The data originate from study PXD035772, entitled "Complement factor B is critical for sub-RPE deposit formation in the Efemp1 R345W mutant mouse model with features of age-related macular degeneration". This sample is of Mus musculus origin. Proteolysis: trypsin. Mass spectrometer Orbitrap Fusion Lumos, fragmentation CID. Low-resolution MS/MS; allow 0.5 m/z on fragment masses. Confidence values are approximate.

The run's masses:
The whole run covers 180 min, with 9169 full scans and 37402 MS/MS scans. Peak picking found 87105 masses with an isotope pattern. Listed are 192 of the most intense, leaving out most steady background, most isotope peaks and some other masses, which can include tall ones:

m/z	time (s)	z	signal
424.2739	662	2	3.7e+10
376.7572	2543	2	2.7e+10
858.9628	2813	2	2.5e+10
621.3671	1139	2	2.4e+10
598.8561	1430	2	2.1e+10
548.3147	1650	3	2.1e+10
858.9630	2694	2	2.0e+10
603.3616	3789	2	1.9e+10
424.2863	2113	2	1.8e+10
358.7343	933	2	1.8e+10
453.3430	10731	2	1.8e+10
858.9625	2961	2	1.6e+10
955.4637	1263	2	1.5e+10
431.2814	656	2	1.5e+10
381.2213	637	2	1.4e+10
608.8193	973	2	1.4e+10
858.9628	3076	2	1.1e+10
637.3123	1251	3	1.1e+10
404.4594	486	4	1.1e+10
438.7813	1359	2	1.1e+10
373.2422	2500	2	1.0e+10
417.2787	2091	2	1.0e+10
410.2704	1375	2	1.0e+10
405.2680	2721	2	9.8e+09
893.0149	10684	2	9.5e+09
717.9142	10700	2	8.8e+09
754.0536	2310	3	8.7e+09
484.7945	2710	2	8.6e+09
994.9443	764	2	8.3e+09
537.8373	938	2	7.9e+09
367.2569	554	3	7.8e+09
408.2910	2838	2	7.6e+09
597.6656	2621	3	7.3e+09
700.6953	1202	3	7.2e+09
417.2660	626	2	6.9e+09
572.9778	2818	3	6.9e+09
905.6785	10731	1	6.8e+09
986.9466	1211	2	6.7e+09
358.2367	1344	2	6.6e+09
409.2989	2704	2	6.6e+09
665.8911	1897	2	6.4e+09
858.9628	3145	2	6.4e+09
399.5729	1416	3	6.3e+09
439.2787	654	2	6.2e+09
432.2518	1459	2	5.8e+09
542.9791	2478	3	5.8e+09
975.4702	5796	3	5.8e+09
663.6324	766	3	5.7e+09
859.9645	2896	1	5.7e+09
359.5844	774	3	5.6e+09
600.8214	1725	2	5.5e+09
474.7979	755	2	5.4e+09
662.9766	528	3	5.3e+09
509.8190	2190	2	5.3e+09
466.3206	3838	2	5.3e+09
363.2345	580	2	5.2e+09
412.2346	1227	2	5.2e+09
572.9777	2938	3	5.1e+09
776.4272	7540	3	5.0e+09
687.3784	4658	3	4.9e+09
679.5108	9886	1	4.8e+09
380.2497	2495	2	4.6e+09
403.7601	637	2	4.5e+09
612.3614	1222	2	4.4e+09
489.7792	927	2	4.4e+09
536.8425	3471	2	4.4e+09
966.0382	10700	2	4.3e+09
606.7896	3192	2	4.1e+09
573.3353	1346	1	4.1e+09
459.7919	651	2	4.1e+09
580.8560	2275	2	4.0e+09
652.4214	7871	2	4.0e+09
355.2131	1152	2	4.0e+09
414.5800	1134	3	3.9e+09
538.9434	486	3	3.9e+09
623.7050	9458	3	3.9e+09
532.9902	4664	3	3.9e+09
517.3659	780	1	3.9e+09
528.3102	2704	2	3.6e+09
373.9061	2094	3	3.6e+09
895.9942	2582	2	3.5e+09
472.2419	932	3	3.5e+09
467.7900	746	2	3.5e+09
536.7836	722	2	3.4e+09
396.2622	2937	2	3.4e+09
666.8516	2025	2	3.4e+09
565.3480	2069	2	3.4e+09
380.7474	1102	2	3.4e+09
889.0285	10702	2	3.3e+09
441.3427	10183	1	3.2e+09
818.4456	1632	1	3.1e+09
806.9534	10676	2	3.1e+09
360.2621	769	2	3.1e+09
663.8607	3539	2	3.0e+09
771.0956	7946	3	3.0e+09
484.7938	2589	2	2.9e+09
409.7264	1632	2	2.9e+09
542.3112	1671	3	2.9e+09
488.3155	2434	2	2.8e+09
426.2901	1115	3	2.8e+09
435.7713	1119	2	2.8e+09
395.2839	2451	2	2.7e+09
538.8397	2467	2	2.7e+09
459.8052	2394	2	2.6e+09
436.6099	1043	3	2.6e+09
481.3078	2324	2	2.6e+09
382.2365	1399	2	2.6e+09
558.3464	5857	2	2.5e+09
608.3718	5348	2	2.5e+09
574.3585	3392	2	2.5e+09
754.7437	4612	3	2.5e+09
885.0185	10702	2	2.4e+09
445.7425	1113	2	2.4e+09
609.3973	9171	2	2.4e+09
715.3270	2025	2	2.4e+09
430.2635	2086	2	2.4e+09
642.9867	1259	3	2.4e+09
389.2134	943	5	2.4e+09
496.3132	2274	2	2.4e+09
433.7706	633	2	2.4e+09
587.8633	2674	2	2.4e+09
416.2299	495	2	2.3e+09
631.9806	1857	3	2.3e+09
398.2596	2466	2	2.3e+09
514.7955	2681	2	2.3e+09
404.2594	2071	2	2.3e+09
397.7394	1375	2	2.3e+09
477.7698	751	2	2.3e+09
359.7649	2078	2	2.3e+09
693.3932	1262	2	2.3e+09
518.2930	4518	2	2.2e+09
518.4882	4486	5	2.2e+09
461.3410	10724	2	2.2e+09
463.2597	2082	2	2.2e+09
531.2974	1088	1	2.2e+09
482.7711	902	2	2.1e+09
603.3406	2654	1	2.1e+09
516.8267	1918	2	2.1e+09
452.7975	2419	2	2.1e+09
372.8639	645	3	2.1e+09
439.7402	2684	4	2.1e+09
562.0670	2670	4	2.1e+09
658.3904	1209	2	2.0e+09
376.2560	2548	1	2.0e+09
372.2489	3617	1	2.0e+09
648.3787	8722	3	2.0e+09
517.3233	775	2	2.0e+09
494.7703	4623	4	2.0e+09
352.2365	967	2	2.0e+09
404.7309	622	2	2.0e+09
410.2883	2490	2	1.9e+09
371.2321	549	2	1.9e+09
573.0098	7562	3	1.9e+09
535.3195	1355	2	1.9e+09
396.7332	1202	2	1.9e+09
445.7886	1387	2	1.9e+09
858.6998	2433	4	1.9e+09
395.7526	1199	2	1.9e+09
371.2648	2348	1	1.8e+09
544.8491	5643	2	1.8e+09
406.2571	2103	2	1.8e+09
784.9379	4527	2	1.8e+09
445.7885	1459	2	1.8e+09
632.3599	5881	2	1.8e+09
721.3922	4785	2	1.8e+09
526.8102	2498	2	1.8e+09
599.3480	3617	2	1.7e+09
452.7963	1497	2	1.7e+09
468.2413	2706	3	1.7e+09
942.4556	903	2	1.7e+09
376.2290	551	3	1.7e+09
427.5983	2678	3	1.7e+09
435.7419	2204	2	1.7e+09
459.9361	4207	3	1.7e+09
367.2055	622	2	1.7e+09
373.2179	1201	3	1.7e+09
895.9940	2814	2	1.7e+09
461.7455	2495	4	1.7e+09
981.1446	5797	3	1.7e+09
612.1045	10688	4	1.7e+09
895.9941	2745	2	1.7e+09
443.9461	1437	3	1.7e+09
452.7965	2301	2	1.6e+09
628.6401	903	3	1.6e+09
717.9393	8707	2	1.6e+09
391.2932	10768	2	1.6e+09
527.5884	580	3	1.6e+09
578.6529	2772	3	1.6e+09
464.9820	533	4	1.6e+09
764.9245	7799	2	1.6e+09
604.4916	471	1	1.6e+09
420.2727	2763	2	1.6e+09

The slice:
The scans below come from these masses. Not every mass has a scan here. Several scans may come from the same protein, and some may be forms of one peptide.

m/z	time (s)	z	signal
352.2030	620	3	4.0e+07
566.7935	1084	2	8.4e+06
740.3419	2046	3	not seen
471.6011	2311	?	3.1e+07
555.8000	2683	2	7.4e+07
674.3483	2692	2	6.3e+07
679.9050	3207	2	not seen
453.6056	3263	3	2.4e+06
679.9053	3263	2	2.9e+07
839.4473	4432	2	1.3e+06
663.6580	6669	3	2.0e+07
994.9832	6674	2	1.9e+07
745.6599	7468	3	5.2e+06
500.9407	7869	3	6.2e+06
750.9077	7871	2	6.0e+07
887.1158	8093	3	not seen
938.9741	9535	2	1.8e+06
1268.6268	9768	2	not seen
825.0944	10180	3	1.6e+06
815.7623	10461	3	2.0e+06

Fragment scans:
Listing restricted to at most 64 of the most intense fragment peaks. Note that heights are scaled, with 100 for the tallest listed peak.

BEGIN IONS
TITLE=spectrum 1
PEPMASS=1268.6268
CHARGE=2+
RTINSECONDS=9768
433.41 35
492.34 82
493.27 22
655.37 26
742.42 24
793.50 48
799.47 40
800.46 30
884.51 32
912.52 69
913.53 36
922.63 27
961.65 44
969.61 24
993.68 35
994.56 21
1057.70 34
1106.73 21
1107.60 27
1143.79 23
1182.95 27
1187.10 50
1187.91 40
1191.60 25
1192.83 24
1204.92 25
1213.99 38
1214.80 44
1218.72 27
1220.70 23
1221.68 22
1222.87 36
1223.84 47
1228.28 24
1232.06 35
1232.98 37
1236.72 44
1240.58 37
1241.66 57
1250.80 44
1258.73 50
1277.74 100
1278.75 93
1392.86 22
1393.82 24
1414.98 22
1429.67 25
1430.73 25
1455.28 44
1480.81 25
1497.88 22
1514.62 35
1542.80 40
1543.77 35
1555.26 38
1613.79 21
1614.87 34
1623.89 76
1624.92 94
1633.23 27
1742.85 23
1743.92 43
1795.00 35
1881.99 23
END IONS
Matched peaks:
mz,ion
433.41,y2 +GK[+229.1629]
793.50,y5 +C[+57.0215]TV
922.63,y6 +E
993.68,y7 +A
1106.73,y8 +L
1220.70,y9 +N
1277.74,y10 +G
1392.86,y11 +D
1623.89,y14 +GSS
492.34,b2 +[+229.1629]-FD
655.37,b3 +Y
742.42,b4 +S
799.47,b5 +G
912.52,b6 +I
969.61,b7 +G
1143.79,b9 +SS
1258.73,b10 +D
1429.67,b12 +GN
1542.80,b13 +L
1613.79,b14 +A
1742.85,b15 +E
884.51,a6
493.27,b2 13C
913.53,b6 13C
994.56,y7 13C
1221.68,y9 13C
1278.75,y10 13C
1430.73,b12 13C
1543.77,b13 13C
1624.92,y14 13C
Possible sequences:
1) [+229.1629]-FDYSGIGSSDGNLAEC[+57.0215]TVGK[+229.1629] with an M+1 precursor: 98%
Source protein: Palmitoyl-protein thioesterase ABHD10, mitochondrial (Abhd10, Q6PE15)

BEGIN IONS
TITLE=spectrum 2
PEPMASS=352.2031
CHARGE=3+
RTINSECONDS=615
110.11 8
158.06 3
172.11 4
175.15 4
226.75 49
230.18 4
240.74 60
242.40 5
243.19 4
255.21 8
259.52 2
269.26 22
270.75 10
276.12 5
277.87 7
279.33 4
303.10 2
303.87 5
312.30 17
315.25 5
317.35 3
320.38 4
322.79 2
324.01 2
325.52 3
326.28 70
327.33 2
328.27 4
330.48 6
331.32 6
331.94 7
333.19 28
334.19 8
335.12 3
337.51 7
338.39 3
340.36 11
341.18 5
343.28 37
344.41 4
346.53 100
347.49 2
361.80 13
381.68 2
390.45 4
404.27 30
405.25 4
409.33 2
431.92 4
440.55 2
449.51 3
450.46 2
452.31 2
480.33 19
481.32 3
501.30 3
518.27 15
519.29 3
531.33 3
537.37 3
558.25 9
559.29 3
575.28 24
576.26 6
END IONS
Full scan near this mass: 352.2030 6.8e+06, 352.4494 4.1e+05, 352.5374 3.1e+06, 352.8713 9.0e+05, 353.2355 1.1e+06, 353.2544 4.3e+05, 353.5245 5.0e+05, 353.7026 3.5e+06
Matched peaks: -
Possible sequences: no reliable match

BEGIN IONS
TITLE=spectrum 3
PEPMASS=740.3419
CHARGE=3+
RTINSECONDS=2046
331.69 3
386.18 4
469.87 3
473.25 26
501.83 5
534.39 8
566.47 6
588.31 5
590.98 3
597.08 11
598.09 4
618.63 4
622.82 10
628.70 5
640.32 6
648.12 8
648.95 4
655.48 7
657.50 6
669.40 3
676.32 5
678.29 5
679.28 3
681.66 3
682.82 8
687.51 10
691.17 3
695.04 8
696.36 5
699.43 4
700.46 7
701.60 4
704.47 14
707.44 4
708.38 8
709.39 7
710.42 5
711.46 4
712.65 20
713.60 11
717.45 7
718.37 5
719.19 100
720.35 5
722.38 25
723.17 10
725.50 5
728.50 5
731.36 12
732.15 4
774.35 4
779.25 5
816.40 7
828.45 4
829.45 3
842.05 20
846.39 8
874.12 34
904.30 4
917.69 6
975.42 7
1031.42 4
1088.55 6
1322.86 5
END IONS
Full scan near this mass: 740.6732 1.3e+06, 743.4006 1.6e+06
Matched peaks:
mz,ion
473.25,y5
588.31,y6 +D
717.45,y7 +E
846.39,y8 +E
975.42,y9 +E
1088.55,y10 +L
622.82,b8++
687.51,b9++ +E
816.40,b11++ +EE
874.12,b12++ +D
Possible sequences:
1) [+229.1629]-RM[+15.9949]EPNEELEEEDSPGGR: 99%
Source protein: UPF0696 protein C11orf68 homolog (Bles03, Q8VD62)

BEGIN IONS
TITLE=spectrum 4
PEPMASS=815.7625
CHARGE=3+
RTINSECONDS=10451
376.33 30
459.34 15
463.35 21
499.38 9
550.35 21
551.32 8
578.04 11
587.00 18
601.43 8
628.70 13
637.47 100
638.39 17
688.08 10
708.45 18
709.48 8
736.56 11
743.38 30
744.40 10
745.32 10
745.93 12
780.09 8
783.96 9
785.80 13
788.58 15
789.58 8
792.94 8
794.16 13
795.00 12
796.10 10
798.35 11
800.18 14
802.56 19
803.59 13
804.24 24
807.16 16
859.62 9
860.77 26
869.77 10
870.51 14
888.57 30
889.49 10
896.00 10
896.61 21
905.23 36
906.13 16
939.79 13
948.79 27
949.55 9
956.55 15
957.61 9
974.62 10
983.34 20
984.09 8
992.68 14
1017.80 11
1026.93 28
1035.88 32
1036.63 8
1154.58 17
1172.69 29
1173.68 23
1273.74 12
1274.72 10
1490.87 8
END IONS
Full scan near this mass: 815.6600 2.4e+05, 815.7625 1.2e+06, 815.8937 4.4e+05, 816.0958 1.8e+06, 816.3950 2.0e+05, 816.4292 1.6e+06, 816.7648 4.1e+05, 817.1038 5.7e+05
Matched peaks:
mz,ion
376.33,y1 +K[+229.1629]
463.35,y2 +S
550.35,y3 +S
708.45,y5 +AS
1273.74,y10
688.08,y11++ +T
794.16,y13++ +PD
499.38,b3 +[+229.1629]-GVL
802.56,b5 +W[+3.9949]I
859.62,b6 +G
956.55,b7 +P
1172.69,b9 +DT
587.00,b9++
804.24,b13++
869.77,b14++ +M
905.23,b15++ +A
948.79,b16++ +S
1035.88,b18++ +SS
736.56,y12-H2O++
578.04,b9-H2O++
896.00,b15-H2O++
637.47,y4 or y10++
551.32,y3 13C
709.48,y5 13C
957.61,b7 13C
1173.68,b9 13C
1274.72,y10 13C
Possible sequences:
1) [+229.1629]-GVLW[+3.9949]IGPDTP[+15.9949]GYTMASSSK[+229.1629]: 50%
2) [+229.1629]-GVLW[+3.9949]IGPDTPGYTM[+15.9949]ASSSK[+229.1629]: 35%
Localization is not certain.
Source protein: Obscurin (Obscn, A2AAJ9)

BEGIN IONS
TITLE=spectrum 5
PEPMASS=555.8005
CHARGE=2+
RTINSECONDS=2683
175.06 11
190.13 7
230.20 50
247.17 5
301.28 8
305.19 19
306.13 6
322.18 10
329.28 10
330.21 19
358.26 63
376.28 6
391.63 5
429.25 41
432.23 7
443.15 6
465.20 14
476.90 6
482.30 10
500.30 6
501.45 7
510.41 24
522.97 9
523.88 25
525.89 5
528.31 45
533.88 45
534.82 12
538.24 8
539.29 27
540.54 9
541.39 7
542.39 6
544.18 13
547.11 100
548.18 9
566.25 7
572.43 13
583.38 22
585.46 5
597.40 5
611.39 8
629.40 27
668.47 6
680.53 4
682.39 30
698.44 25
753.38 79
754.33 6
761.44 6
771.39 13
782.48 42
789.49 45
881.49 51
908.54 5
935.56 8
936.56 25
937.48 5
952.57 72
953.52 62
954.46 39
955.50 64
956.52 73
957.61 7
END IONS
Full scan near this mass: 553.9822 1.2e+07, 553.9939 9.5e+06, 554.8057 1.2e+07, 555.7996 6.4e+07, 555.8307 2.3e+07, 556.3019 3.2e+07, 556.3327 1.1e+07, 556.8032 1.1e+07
Matched peaks:
mz,ion
175.06,y1 +R
322.18,y2 +F
482.30,y3 +C[+57.0215]
583.38,y4 +T
682.39,y5 +V
753.38,y6 +A
358.26,b1 +[+229.1629]-Q
429.25,b2 +A
528.31,b3 +V
629.40,b4 +T
789.49,b5 +C[+57.0215]
936.56,b6 +F
305.19,y2-NH3
465.20,y3-NH3
566.25,y4-NH3
510.41,b3-H2O
611.39,b4-H2O
771.39,b5-H2O
330.21,a1
500.30,a3
761.44,a5
908.54,a6
547.11,precursor-H2O++
754.33,y6 13C
937.48,b6 13C
Possible sequences:
1) [+229.1629]-QAVTC[+57.0215]FR: 99%
Source protein: Obscurin (Obscn, A2AAJ9)

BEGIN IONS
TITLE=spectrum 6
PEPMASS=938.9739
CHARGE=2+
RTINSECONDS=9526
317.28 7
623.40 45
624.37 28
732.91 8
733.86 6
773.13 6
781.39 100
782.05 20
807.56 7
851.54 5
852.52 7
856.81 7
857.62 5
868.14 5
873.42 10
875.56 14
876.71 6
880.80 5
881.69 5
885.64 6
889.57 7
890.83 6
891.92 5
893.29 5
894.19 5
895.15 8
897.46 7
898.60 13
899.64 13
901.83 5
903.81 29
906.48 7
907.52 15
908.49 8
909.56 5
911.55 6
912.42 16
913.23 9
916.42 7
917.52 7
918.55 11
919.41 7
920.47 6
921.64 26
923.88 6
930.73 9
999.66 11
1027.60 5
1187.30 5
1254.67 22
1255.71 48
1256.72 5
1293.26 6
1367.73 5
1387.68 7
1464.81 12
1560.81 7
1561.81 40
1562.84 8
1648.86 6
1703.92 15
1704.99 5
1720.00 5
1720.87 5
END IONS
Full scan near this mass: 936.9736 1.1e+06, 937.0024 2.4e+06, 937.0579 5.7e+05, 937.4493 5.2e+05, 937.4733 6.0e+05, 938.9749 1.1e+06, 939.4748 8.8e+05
Matched peaks:
mz,ion
623.40,y5
851.54,y7 +LD
1560.81,y14
317.28,b1 +[+229.1629]-S
1254.67,b10
Possible sequences:
1) [+229.1629]-SPPGMNNVLDYGLDR: 60%
Source protein: Regulator of G-protein signaling 9 (Rgs9, O54828), if the peptide is right

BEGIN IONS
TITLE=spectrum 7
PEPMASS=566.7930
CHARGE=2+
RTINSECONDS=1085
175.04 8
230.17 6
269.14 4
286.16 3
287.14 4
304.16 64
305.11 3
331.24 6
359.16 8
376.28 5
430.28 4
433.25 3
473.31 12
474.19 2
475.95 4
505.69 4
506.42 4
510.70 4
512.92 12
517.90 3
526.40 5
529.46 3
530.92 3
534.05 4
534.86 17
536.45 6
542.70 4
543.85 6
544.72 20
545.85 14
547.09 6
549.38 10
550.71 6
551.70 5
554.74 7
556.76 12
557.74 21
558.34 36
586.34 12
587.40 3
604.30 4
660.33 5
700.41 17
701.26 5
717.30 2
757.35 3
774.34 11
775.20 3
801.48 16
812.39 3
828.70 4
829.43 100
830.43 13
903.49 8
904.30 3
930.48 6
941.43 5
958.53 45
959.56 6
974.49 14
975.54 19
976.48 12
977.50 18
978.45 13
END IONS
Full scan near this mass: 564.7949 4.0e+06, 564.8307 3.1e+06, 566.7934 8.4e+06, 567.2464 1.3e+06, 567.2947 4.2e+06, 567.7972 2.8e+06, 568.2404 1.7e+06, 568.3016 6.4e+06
Matched peaks:
mz,ion
175.04,y1 +R
304.16,y2 +E
433.25,y3 +E
660.33,y5 +LN
774.34,y6 +N
359.16,b1 +[+229.1629]-E
473.31,b2 +N
586.34,b3 +L
700.41,b4 +N
829.43,b5 +E
958.53,b6 +E
286.16,y2-H2O
287.14,y2-NH3
757.35,y6-NH3
812.39,b5-NH3
941.43,b6-NH3
331.24,a1
930.48,a6
557.74,precursor-H2O++
474.19,b2 13C
587.40,b3 13C
701.26,b4 13C
775.20,y6 13C
830.43,b5 13C
959.56,b6 13C
Possible sequences:
1) [+229.1629]-ENLNEER: 99%
Source protein: UPF3 regulator of nonsense transcripts homolog B (yeast) (Upf3b, Q3ULL6)

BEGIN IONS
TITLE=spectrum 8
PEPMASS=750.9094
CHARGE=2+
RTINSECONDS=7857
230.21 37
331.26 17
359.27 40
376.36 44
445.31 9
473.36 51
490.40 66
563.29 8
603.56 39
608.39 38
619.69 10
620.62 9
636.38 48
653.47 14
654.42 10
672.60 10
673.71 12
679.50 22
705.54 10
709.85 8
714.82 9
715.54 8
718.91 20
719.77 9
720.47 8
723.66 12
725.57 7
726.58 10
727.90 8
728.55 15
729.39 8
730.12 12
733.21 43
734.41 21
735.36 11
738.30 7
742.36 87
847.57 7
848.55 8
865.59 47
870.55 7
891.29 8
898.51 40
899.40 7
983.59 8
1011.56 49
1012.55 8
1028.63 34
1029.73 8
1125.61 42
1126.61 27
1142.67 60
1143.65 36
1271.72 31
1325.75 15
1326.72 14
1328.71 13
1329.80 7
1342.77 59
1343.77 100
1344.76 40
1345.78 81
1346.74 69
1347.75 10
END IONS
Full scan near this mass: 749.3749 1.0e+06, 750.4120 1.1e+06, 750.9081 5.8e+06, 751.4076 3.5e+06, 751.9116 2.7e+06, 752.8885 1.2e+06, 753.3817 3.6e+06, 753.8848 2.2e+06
Matched peaks:
mz,ion
376.36,y1 +K[+229.1629]
490.40,y2 +N
603.56,y3 +L
865.59,y5 +DF
1028.63,y6 +Y
1142.67,y7 +N
359.27,b1 +[+229.1629]-E
473.36,b2 +N
636.38,b3 +Y
898.51,b5 +DF
1011.56,b6 +L
1125.61,b7 +N
847.57,y5-H2O
848.55,y5-NH3
331.26,a1
445.31,a2
608.39,a3
870.55,a5
983.59,a6
742.36,precursor-H2O++
899.40,b5 13C
1012.55,b6 13C
1029.73,y6 13C
1126.61,b7 13C
1143.65,y7 13C
Possible sequences:
1) [+229.1629]-ENYDFLNK[+229.1629]: 95%
Source protein: Regulator of G-protein signaling 9 (Rgs9, O54828)

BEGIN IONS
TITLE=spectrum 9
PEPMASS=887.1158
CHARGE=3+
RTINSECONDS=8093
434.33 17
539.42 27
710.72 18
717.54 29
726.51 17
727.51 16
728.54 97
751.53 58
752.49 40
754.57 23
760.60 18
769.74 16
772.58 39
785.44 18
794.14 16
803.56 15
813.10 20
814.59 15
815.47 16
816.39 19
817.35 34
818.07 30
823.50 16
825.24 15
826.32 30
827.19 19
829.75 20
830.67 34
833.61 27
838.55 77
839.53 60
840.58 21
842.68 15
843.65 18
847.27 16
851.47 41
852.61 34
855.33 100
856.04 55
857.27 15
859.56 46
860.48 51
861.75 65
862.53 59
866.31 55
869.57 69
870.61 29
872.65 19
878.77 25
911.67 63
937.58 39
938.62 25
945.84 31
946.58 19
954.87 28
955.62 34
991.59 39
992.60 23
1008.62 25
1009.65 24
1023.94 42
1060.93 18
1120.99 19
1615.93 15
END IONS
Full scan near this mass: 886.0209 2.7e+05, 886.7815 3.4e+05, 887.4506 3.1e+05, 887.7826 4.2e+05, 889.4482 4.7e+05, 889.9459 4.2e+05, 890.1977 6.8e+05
Matched peaks:
mz,ion
539.42,y2 +YK[+229.1629]
751.53,y4 +PD
838.55,y5 +S
937.58,y6 +V
1008.62,y7 +A
769.74,b12++
826.32,b13++ +L
861.75,b14++ +A
1060.93,b18++
760.60,b12-H2O++
842.68,a6
954.87,b16++ or y15-H2O++
938.62,y6 13C
Possible sequences:
1) [+229.1629]-TVFVGHTGDC[+57.0215]M[+15.9949]SLAVSPDYK[+229.1629] with an M+1 precursor: 85%
Source protein: Guanine nucleotide-binding protein G(I)/G(S)/G(T) subunit beta-3 (Gnb3, Q61011)

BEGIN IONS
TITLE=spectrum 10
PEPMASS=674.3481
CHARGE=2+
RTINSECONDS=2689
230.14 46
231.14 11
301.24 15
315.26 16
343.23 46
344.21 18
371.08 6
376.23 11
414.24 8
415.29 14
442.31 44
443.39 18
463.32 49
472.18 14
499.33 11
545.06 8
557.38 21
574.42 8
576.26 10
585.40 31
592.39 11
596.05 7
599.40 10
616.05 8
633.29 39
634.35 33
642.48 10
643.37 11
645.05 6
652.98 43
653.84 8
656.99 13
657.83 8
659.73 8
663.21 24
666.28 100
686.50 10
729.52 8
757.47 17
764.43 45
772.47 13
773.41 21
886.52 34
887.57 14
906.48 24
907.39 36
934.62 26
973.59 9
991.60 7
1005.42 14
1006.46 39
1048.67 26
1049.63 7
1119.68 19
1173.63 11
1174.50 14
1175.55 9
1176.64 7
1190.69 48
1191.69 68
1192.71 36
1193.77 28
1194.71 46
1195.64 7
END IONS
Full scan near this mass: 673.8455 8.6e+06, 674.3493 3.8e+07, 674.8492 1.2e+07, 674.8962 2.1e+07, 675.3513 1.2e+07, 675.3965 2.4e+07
Matched peaks:
mz,ion
576.26,y5
906.48,y9
1005.42,y10 +V
343.23,b1 +[+229.1629]-L
442.31,b2 +V
499.33,b3 +G
772.47,b6 +GDT
1173.63,b10
301.24,y3-H2O
315.26,a1
414.24,a2
666.28,precursor-NH3++
443.39,b2 13C
Possible sequences:
1) [+229.1629]-LVGGDTPC[+57.0215]SGR: 95%
Source protein: CD5 antigen-like (Cd5l, Q9QWK4)

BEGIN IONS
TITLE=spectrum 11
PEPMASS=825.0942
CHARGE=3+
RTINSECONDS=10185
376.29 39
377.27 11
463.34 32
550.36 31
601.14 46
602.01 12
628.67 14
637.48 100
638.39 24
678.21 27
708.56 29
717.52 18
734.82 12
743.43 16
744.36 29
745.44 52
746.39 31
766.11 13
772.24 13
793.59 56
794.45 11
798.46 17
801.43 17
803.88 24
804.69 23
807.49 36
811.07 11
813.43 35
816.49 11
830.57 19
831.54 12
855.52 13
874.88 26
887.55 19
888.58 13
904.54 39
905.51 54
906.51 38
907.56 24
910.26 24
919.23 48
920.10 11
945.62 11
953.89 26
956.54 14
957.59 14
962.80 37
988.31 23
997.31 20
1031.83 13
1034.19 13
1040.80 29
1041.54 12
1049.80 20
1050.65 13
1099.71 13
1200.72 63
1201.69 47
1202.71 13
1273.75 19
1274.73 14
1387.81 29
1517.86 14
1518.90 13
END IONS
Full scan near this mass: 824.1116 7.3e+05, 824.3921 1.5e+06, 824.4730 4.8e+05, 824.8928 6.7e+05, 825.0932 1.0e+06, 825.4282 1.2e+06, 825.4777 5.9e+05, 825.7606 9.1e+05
Matched peaks:
mz,ion
376.29,y1 +K[+229.1629]
463.34,y2 +S
550.36,y3 +S
708.56,y5 +AS
855.52,y6 +M[+15.9949]
956.54,y7 +T
1273.75,y10 +PGY
745.44,y12++ +DT
988.31,y16++
717.52,b4
830.57,b5 +I
887.55,b6 +G
1099.71,b8 +PD
1200.72,b9 +T
601.14,b9++
678.21,b11++ +PG
1517.86,b12 +Y
919.23,b15++ +TM[+15.9949]A
962.80,b16++ +S
1049.80,b18++ +SS
637.48,y4 or y10++
377.27,y1 13C
831.54,b5 13C
888.58,b6 13C
1201.69,b9 13C
1274.73,y10 13C
1518.90,b12 13C
Possible sequences:
1) [+229.1629]-GVLW[+31.9898]IGPDTPGYTM[+15.9949]ASSSK[+229.1629]: 85%
Source protein: Obscurin (Obscn, A2AAJ9)

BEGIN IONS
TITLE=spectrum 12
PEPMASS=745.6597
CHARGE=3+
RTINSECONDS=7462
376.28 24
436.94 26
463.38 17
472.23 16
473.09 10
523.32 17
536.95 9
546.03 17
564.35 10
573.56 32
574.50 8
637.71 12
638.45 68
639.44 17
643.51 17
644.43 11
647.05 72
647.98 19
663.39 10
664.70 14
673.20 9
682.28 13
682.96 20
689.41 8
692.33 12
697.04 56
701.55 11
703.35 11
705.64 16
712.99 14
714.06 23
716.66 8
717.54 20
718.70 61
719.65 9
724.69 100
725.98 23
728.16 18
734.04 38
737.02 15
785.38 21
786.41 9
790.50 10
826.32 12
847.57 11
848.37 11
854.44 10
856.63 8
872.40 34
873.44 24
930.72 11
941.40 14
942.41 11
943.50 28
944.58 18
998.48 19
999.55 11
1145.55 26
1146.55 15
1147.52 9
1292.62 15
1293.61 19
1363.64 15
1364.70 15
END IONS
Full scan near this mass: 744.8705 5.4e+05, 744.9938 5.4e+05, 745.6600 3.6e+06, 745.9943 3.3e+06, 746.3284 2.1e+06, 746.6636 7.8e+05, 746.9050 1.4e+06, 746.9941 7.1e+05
Matched peaks:
mz,ion
376.28,y1 +K[+229.1629]
785.38,y4 +MDM[+31.9898]
872.40,y5 +S
436.94,y5++
943.50,y6 +A
472.23,y6++
546.03,y7++ +M[+15.9949]
705.64,y10++ +DGF
663.39,b3 +[+229.1629]-C[+57.0215]LC[+57.0215]
826.32,b4 +Y
941.40,b5 +D
998.48,b6 +G
1145.55,b7 +F
573.56,b7++
1292.62,b8 +M[+15.9949]
647.05,b8++
1363.64,b9 +A
682.28,b9++
725.98,b10++ +S
930.72,b13++ +MDM[+31.9898]
854.44,y5-H2O
564.35,b7-H2O++
786.41,y4 13C
873.44,y5 13C
944.58,y6 13C
999.55,b6 13C
1146.55,b7 13C
1364.70,b9 13C
Possible sequences:
1) [+229.1629]-C[+57.0215]LC[+57.0215]YDGFM[+15.9949]ASMDM[+31.9898]K[+229.1629]: 55%
2) [+229.1629]-C[+57.0215]LC[+57.0215]YDGFM[+15.9949]ASM[+31.9898]DMK[+229.1629]: 30%
Localization is not certain.
Source protein: Fibrillin-2 (Fbn2, Q61555)

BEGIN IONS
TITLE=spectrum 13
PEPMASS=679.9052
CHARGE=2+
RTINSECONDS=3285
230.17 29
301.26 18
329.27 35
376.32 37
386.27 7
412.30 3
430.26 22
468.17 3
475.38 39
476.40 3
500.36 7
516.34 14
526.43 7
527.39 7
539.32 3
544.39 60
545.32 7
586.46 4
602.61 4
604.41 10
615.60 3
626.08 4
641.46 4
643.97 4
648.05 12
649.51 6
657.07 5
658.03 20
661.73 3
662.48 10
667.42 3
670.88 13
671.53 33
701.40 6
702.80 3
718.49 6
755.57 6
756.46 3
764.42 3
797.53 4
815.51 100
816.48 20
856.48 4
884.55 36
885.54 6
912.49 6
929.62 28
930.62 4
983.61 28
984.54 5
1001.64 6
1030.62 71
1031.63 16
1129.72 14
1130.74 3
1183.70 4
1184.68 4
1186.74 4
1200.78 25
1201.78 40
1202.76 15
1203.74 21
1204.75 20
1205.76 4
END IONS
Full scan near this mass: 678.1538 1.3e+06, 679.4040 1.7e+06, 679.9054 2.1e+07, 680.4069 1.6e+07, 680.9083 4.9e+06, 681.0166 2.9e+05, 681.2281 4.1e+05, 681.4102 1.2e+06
Matched peaks:
mz,ion
376.32,y1 +K[+229.1629]
475.38,y2 +V
604.41,y3 +E
718.49,y4 +N
815.51,y5 +P
929.62,y6 +N
1030.62,y7 +T
329.27,b1 +[+229.1629]-V
430.26,b2 +T
544.39,b3 +N
641.46,b4 +P
755.57,b5 +N
884.55,b6 +E
983.61,b7 +V
586.46,y3-H2O
701.40,y4-NH3
797.53,y5-H2O
912.49,y6-NH3
412.30,b2-H2O
526.43,b3-H2O
527.39,b3-NH3
301.26,a1
516.34,a3
856.48,a6
670.88,precursor-H2O++
476.40,y2 13C
545.32,b3 13C
756.46,b5 13C
816.48,y5 13C
885.54,b6 13C
930.62,y6 13C
984.54,b7 13C
1031.63,y7 13C
Possible sequences:
1) [+229.1629]-VTNPNEVK[+229.1629]: 99%
Source protein: Regulator of G-protein signaling 9 (Rgs9, O54828)

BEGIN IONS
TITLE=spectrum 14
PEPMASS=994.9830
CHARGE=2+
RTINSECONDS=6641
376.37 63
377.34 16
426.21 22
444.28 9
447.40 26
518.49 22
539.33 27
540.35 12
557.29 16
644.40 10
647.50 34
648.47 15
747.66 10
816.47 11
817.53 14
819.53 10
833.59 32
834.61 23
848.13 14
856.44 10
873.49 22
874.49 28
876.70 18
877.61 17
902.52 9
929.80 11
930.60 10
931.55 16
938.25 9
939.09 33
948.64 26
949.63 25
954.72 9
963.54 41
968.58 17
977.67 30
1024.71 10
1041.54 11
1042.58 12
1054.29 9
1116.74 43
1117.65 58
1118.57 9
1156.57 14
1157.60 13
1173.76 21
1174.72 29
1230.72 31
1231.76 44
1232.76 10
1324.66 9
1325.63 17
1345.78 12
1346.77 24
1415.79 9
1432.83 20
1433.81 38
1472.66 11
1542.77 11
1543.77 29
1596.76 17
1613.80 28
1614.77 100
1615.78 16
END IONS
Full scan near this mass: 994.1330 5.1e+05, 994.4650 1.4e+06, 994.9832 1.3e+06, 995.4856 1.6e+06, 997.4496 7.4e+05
Matched peaks:
mz,ion
376.37,y1 +K[+229.1629]
447.40,y2 +A
518.49,y3 +A
647.50,y4 +E
833.59,y6 +SV
948.64,y7 +D
1116.74,y9 +PA
1173.76,y10 +G
1230.72,y11 +G
1345.78,y12 +D
1432.83,y13 +S
444.28,b4
557.29,b5 +L
644.40,b6 +S
816.47,b8 +DG
873.49,b9 +G
1041.54,b11 +PA
1156.57,b12 +D
1542.77,b16
1613.80,b17 +A
931.55,y7-NH3
1415.79,y13-NH3
426.21,b4-H2O
539.33,b5-H2O
856.44,b9-NH3
1324.66,b14-H2O
1325.63,b14-NH3
1596.76,b17-NH3
377.34,y1 13C
648.47,y4 13C
Possible sequences:
1) [+42.0106]-AENSLSDGGPADSVEAAK[+229.1629]: 99%
Source protein: Nucleosome assembly protein 1-like 4 (Nap1l4, Q78ZA7)

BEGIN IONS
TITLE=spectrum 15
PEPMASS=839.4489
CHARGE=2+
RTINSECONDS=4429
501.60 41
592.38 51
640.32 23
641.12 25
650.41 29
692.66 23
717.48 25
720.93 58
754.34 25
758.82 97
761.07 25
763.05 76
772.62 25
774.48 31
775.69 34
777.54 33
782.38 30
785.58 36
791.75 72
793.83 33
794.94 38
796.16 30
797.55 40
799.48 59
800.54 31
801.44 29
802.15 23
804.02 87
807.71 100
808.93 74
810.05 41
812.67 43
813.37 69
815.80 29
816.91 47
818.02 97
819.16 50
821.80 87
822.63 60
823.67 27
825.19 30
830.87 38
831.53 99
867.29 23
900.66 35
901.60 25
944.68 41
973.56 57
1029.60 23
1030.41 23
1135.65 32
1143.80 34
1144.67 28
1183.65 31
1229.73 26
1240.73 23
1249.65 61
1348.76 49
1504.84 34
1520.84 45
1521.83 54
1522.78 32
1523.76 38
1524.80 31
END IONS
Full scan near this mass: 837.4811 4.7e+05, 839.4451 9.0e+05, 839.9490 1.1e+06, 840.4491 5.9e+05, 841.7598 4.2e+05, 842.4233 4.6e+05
Matched peaks:
mz,ion
650.41,y5
772.62,b5
900.66,b6 +Q
640.32,b4-H2O
754.34,b5-H2O
830.87,precursor-H2O++
901.60,b6 13C
Possible sequences:
1) [+229.1629]-TVNNNQQSLFQR: 60%
Source protein: Lysosomal-trafficking regulator (Lyst, P97412), if the peptide is right

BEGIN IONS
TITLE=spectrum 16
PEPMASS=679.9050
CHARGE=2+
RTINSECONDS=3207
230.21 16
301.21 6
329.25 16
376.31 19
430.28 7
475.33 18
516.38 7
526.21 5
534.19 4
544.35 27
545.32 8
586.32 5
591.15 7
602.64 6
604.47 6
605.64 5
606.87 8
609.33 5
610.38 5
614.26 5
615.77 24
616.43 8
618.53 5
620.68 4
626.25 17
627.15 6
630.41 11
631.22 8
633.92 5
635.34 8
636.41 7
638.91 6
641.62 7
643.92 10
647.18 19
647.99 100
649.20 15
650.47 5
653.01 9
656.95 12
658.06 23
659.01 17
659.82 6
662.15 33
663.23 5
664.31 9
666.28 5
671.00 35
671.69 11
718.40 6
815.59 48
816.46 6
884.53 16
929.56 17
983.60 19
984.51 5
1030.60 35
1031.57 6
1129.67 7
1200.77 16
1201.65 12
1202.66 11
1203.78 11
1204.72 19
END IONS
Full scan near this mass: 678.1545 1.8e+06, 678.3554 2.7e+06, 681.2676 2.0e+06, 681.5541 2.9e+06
Same precursor as scan 13. The peaks in common include scan 13's b7, y1, y2, y3, y4, y5, y6 and y7.
Matched peaks:
mz,ion
376.31,y1 +K[+229.1629]
475.33,y2 +V
604.47,y3 +E
718.40,y4 +N
815.59,y5 +P
929.56,y6 +N
1030.60,y7 +T
329.25,b1 +[+229.1629]-V
430.28,b2 +T
544.35,b3 +N
884.53,b6 +PNE
983.60,b7 +V
586.32,y3-H2O
526.21,b3-H2O
301.21,a1
516.38,a3
671.00,precursor-H2O++
545.32,b3 13C
816.46,y5 13C
984.51,b7 13C
1031.57,y7 13C
Possible sequences:
1) [+229.1629]-VTNPNEVK[+229.1629]: 99%
Source protein: Regulator of G-protein signaling 9 (Rgs9, O54828)

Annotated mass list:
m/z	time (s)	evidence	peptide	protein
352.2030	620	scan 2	unlabelled	-
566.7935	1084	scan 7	[+229.1629]-ENLNEER	Upf3b
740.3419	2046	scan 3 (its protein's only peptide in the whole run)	[+229.1629]-RM[+15.9949]EPNEELEEEDSPGGR	Bles03 (rests on one peptide)
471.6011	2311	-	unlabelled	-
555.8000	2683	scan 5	[+229.1629]-QAVTC[+57.0215]FR	Obscn
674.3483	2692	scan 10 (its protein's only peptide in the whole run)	[+229.1629]-LVGGDTPC[+57.0215]SGR	Cd5l (rests on one peptide)
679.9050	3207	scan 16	[+229.1629]-VTNPNEVK[+229.1629]	Rgs9
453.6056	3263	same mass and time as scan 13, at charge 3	[+229.1629]-VTNPNEVK[+229.1629]	Rgs9
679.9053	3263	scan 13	[+229.1629]-VTNPNEVK[+229.1629]	Rgs9
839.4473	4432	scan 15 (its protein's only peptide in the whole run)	[+229.1629]-TVNNNQQSLFQR (uncertain)	Lyst, if the peptide is right (rests on one peptide)
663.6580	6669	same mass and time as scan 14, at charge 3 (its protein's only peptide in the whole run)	[+42.0106]-AENSLSDGGPADSVEAAK[+229.1629]	Nap1l4 (rests on one peptide)
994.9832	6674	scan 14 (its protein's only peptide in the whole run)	[+42.0106]-AENSLSDGGPADSVEAAK[+229.1629]	Nap1l4 (rests on one peptide)
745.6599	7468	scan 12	[+229.1629]-C[+57.0215]LC[+57.0215]YDGFM[+15.9949]ASMDM[+31.9898]K[+229.1629] (site uncertain)	Fbn2
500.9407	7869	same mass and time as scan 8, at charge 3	[+229.1629]-ENYDFLNK[+229.1629]	Rgs9
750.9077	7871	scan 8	[+229.1629]-ENYDFLNK[+229.1629]	Rgs9
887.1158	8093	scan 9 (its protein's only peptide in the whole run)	[+229.1629]-TVFVGHTGDC[+57.0215]M[+15.9949]SLAVSPDYK[+229.1629] with an M+1 precursor	Gnb3 (rests on one peptide)
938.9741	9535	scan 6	[+229.1629]-SPPGMNNVLDYGLDR (uncertain)	Rgs9, if the peptide is right
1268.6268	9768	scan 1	[+229.1629]-FDYSGIGSSDGNLAEC[+57.0215]TVGK[+229.1629] with an M+1 precursor	Abhd10
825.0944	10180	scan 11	[+229.1629]-GVLW[+31.9898]IGPDTPGYTM[+15.9949]ASSSK[+229.1629]	Obscn
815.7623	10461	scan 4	[+229.1629]-GVLW[+3.9949]IGPDTP[+15.9949]GYTMASSSK[+229.1629] (site uncertain)	Obscn

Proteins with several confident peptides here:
- Scans 4, 5 and 11: 2 peptides of Obscurin (Obscn, A2AAJ9). These scans cover residues 6019-6025 and 6361-6379 of its 8886 residues.
- Scans 8, 13 and 16: 2 peptides of Regulator of G-protein signaling 9 (Rgs9, O54828). These scans cover residues 142-149 and 208-215 of its 675 residues. Scan 6 may belong here too.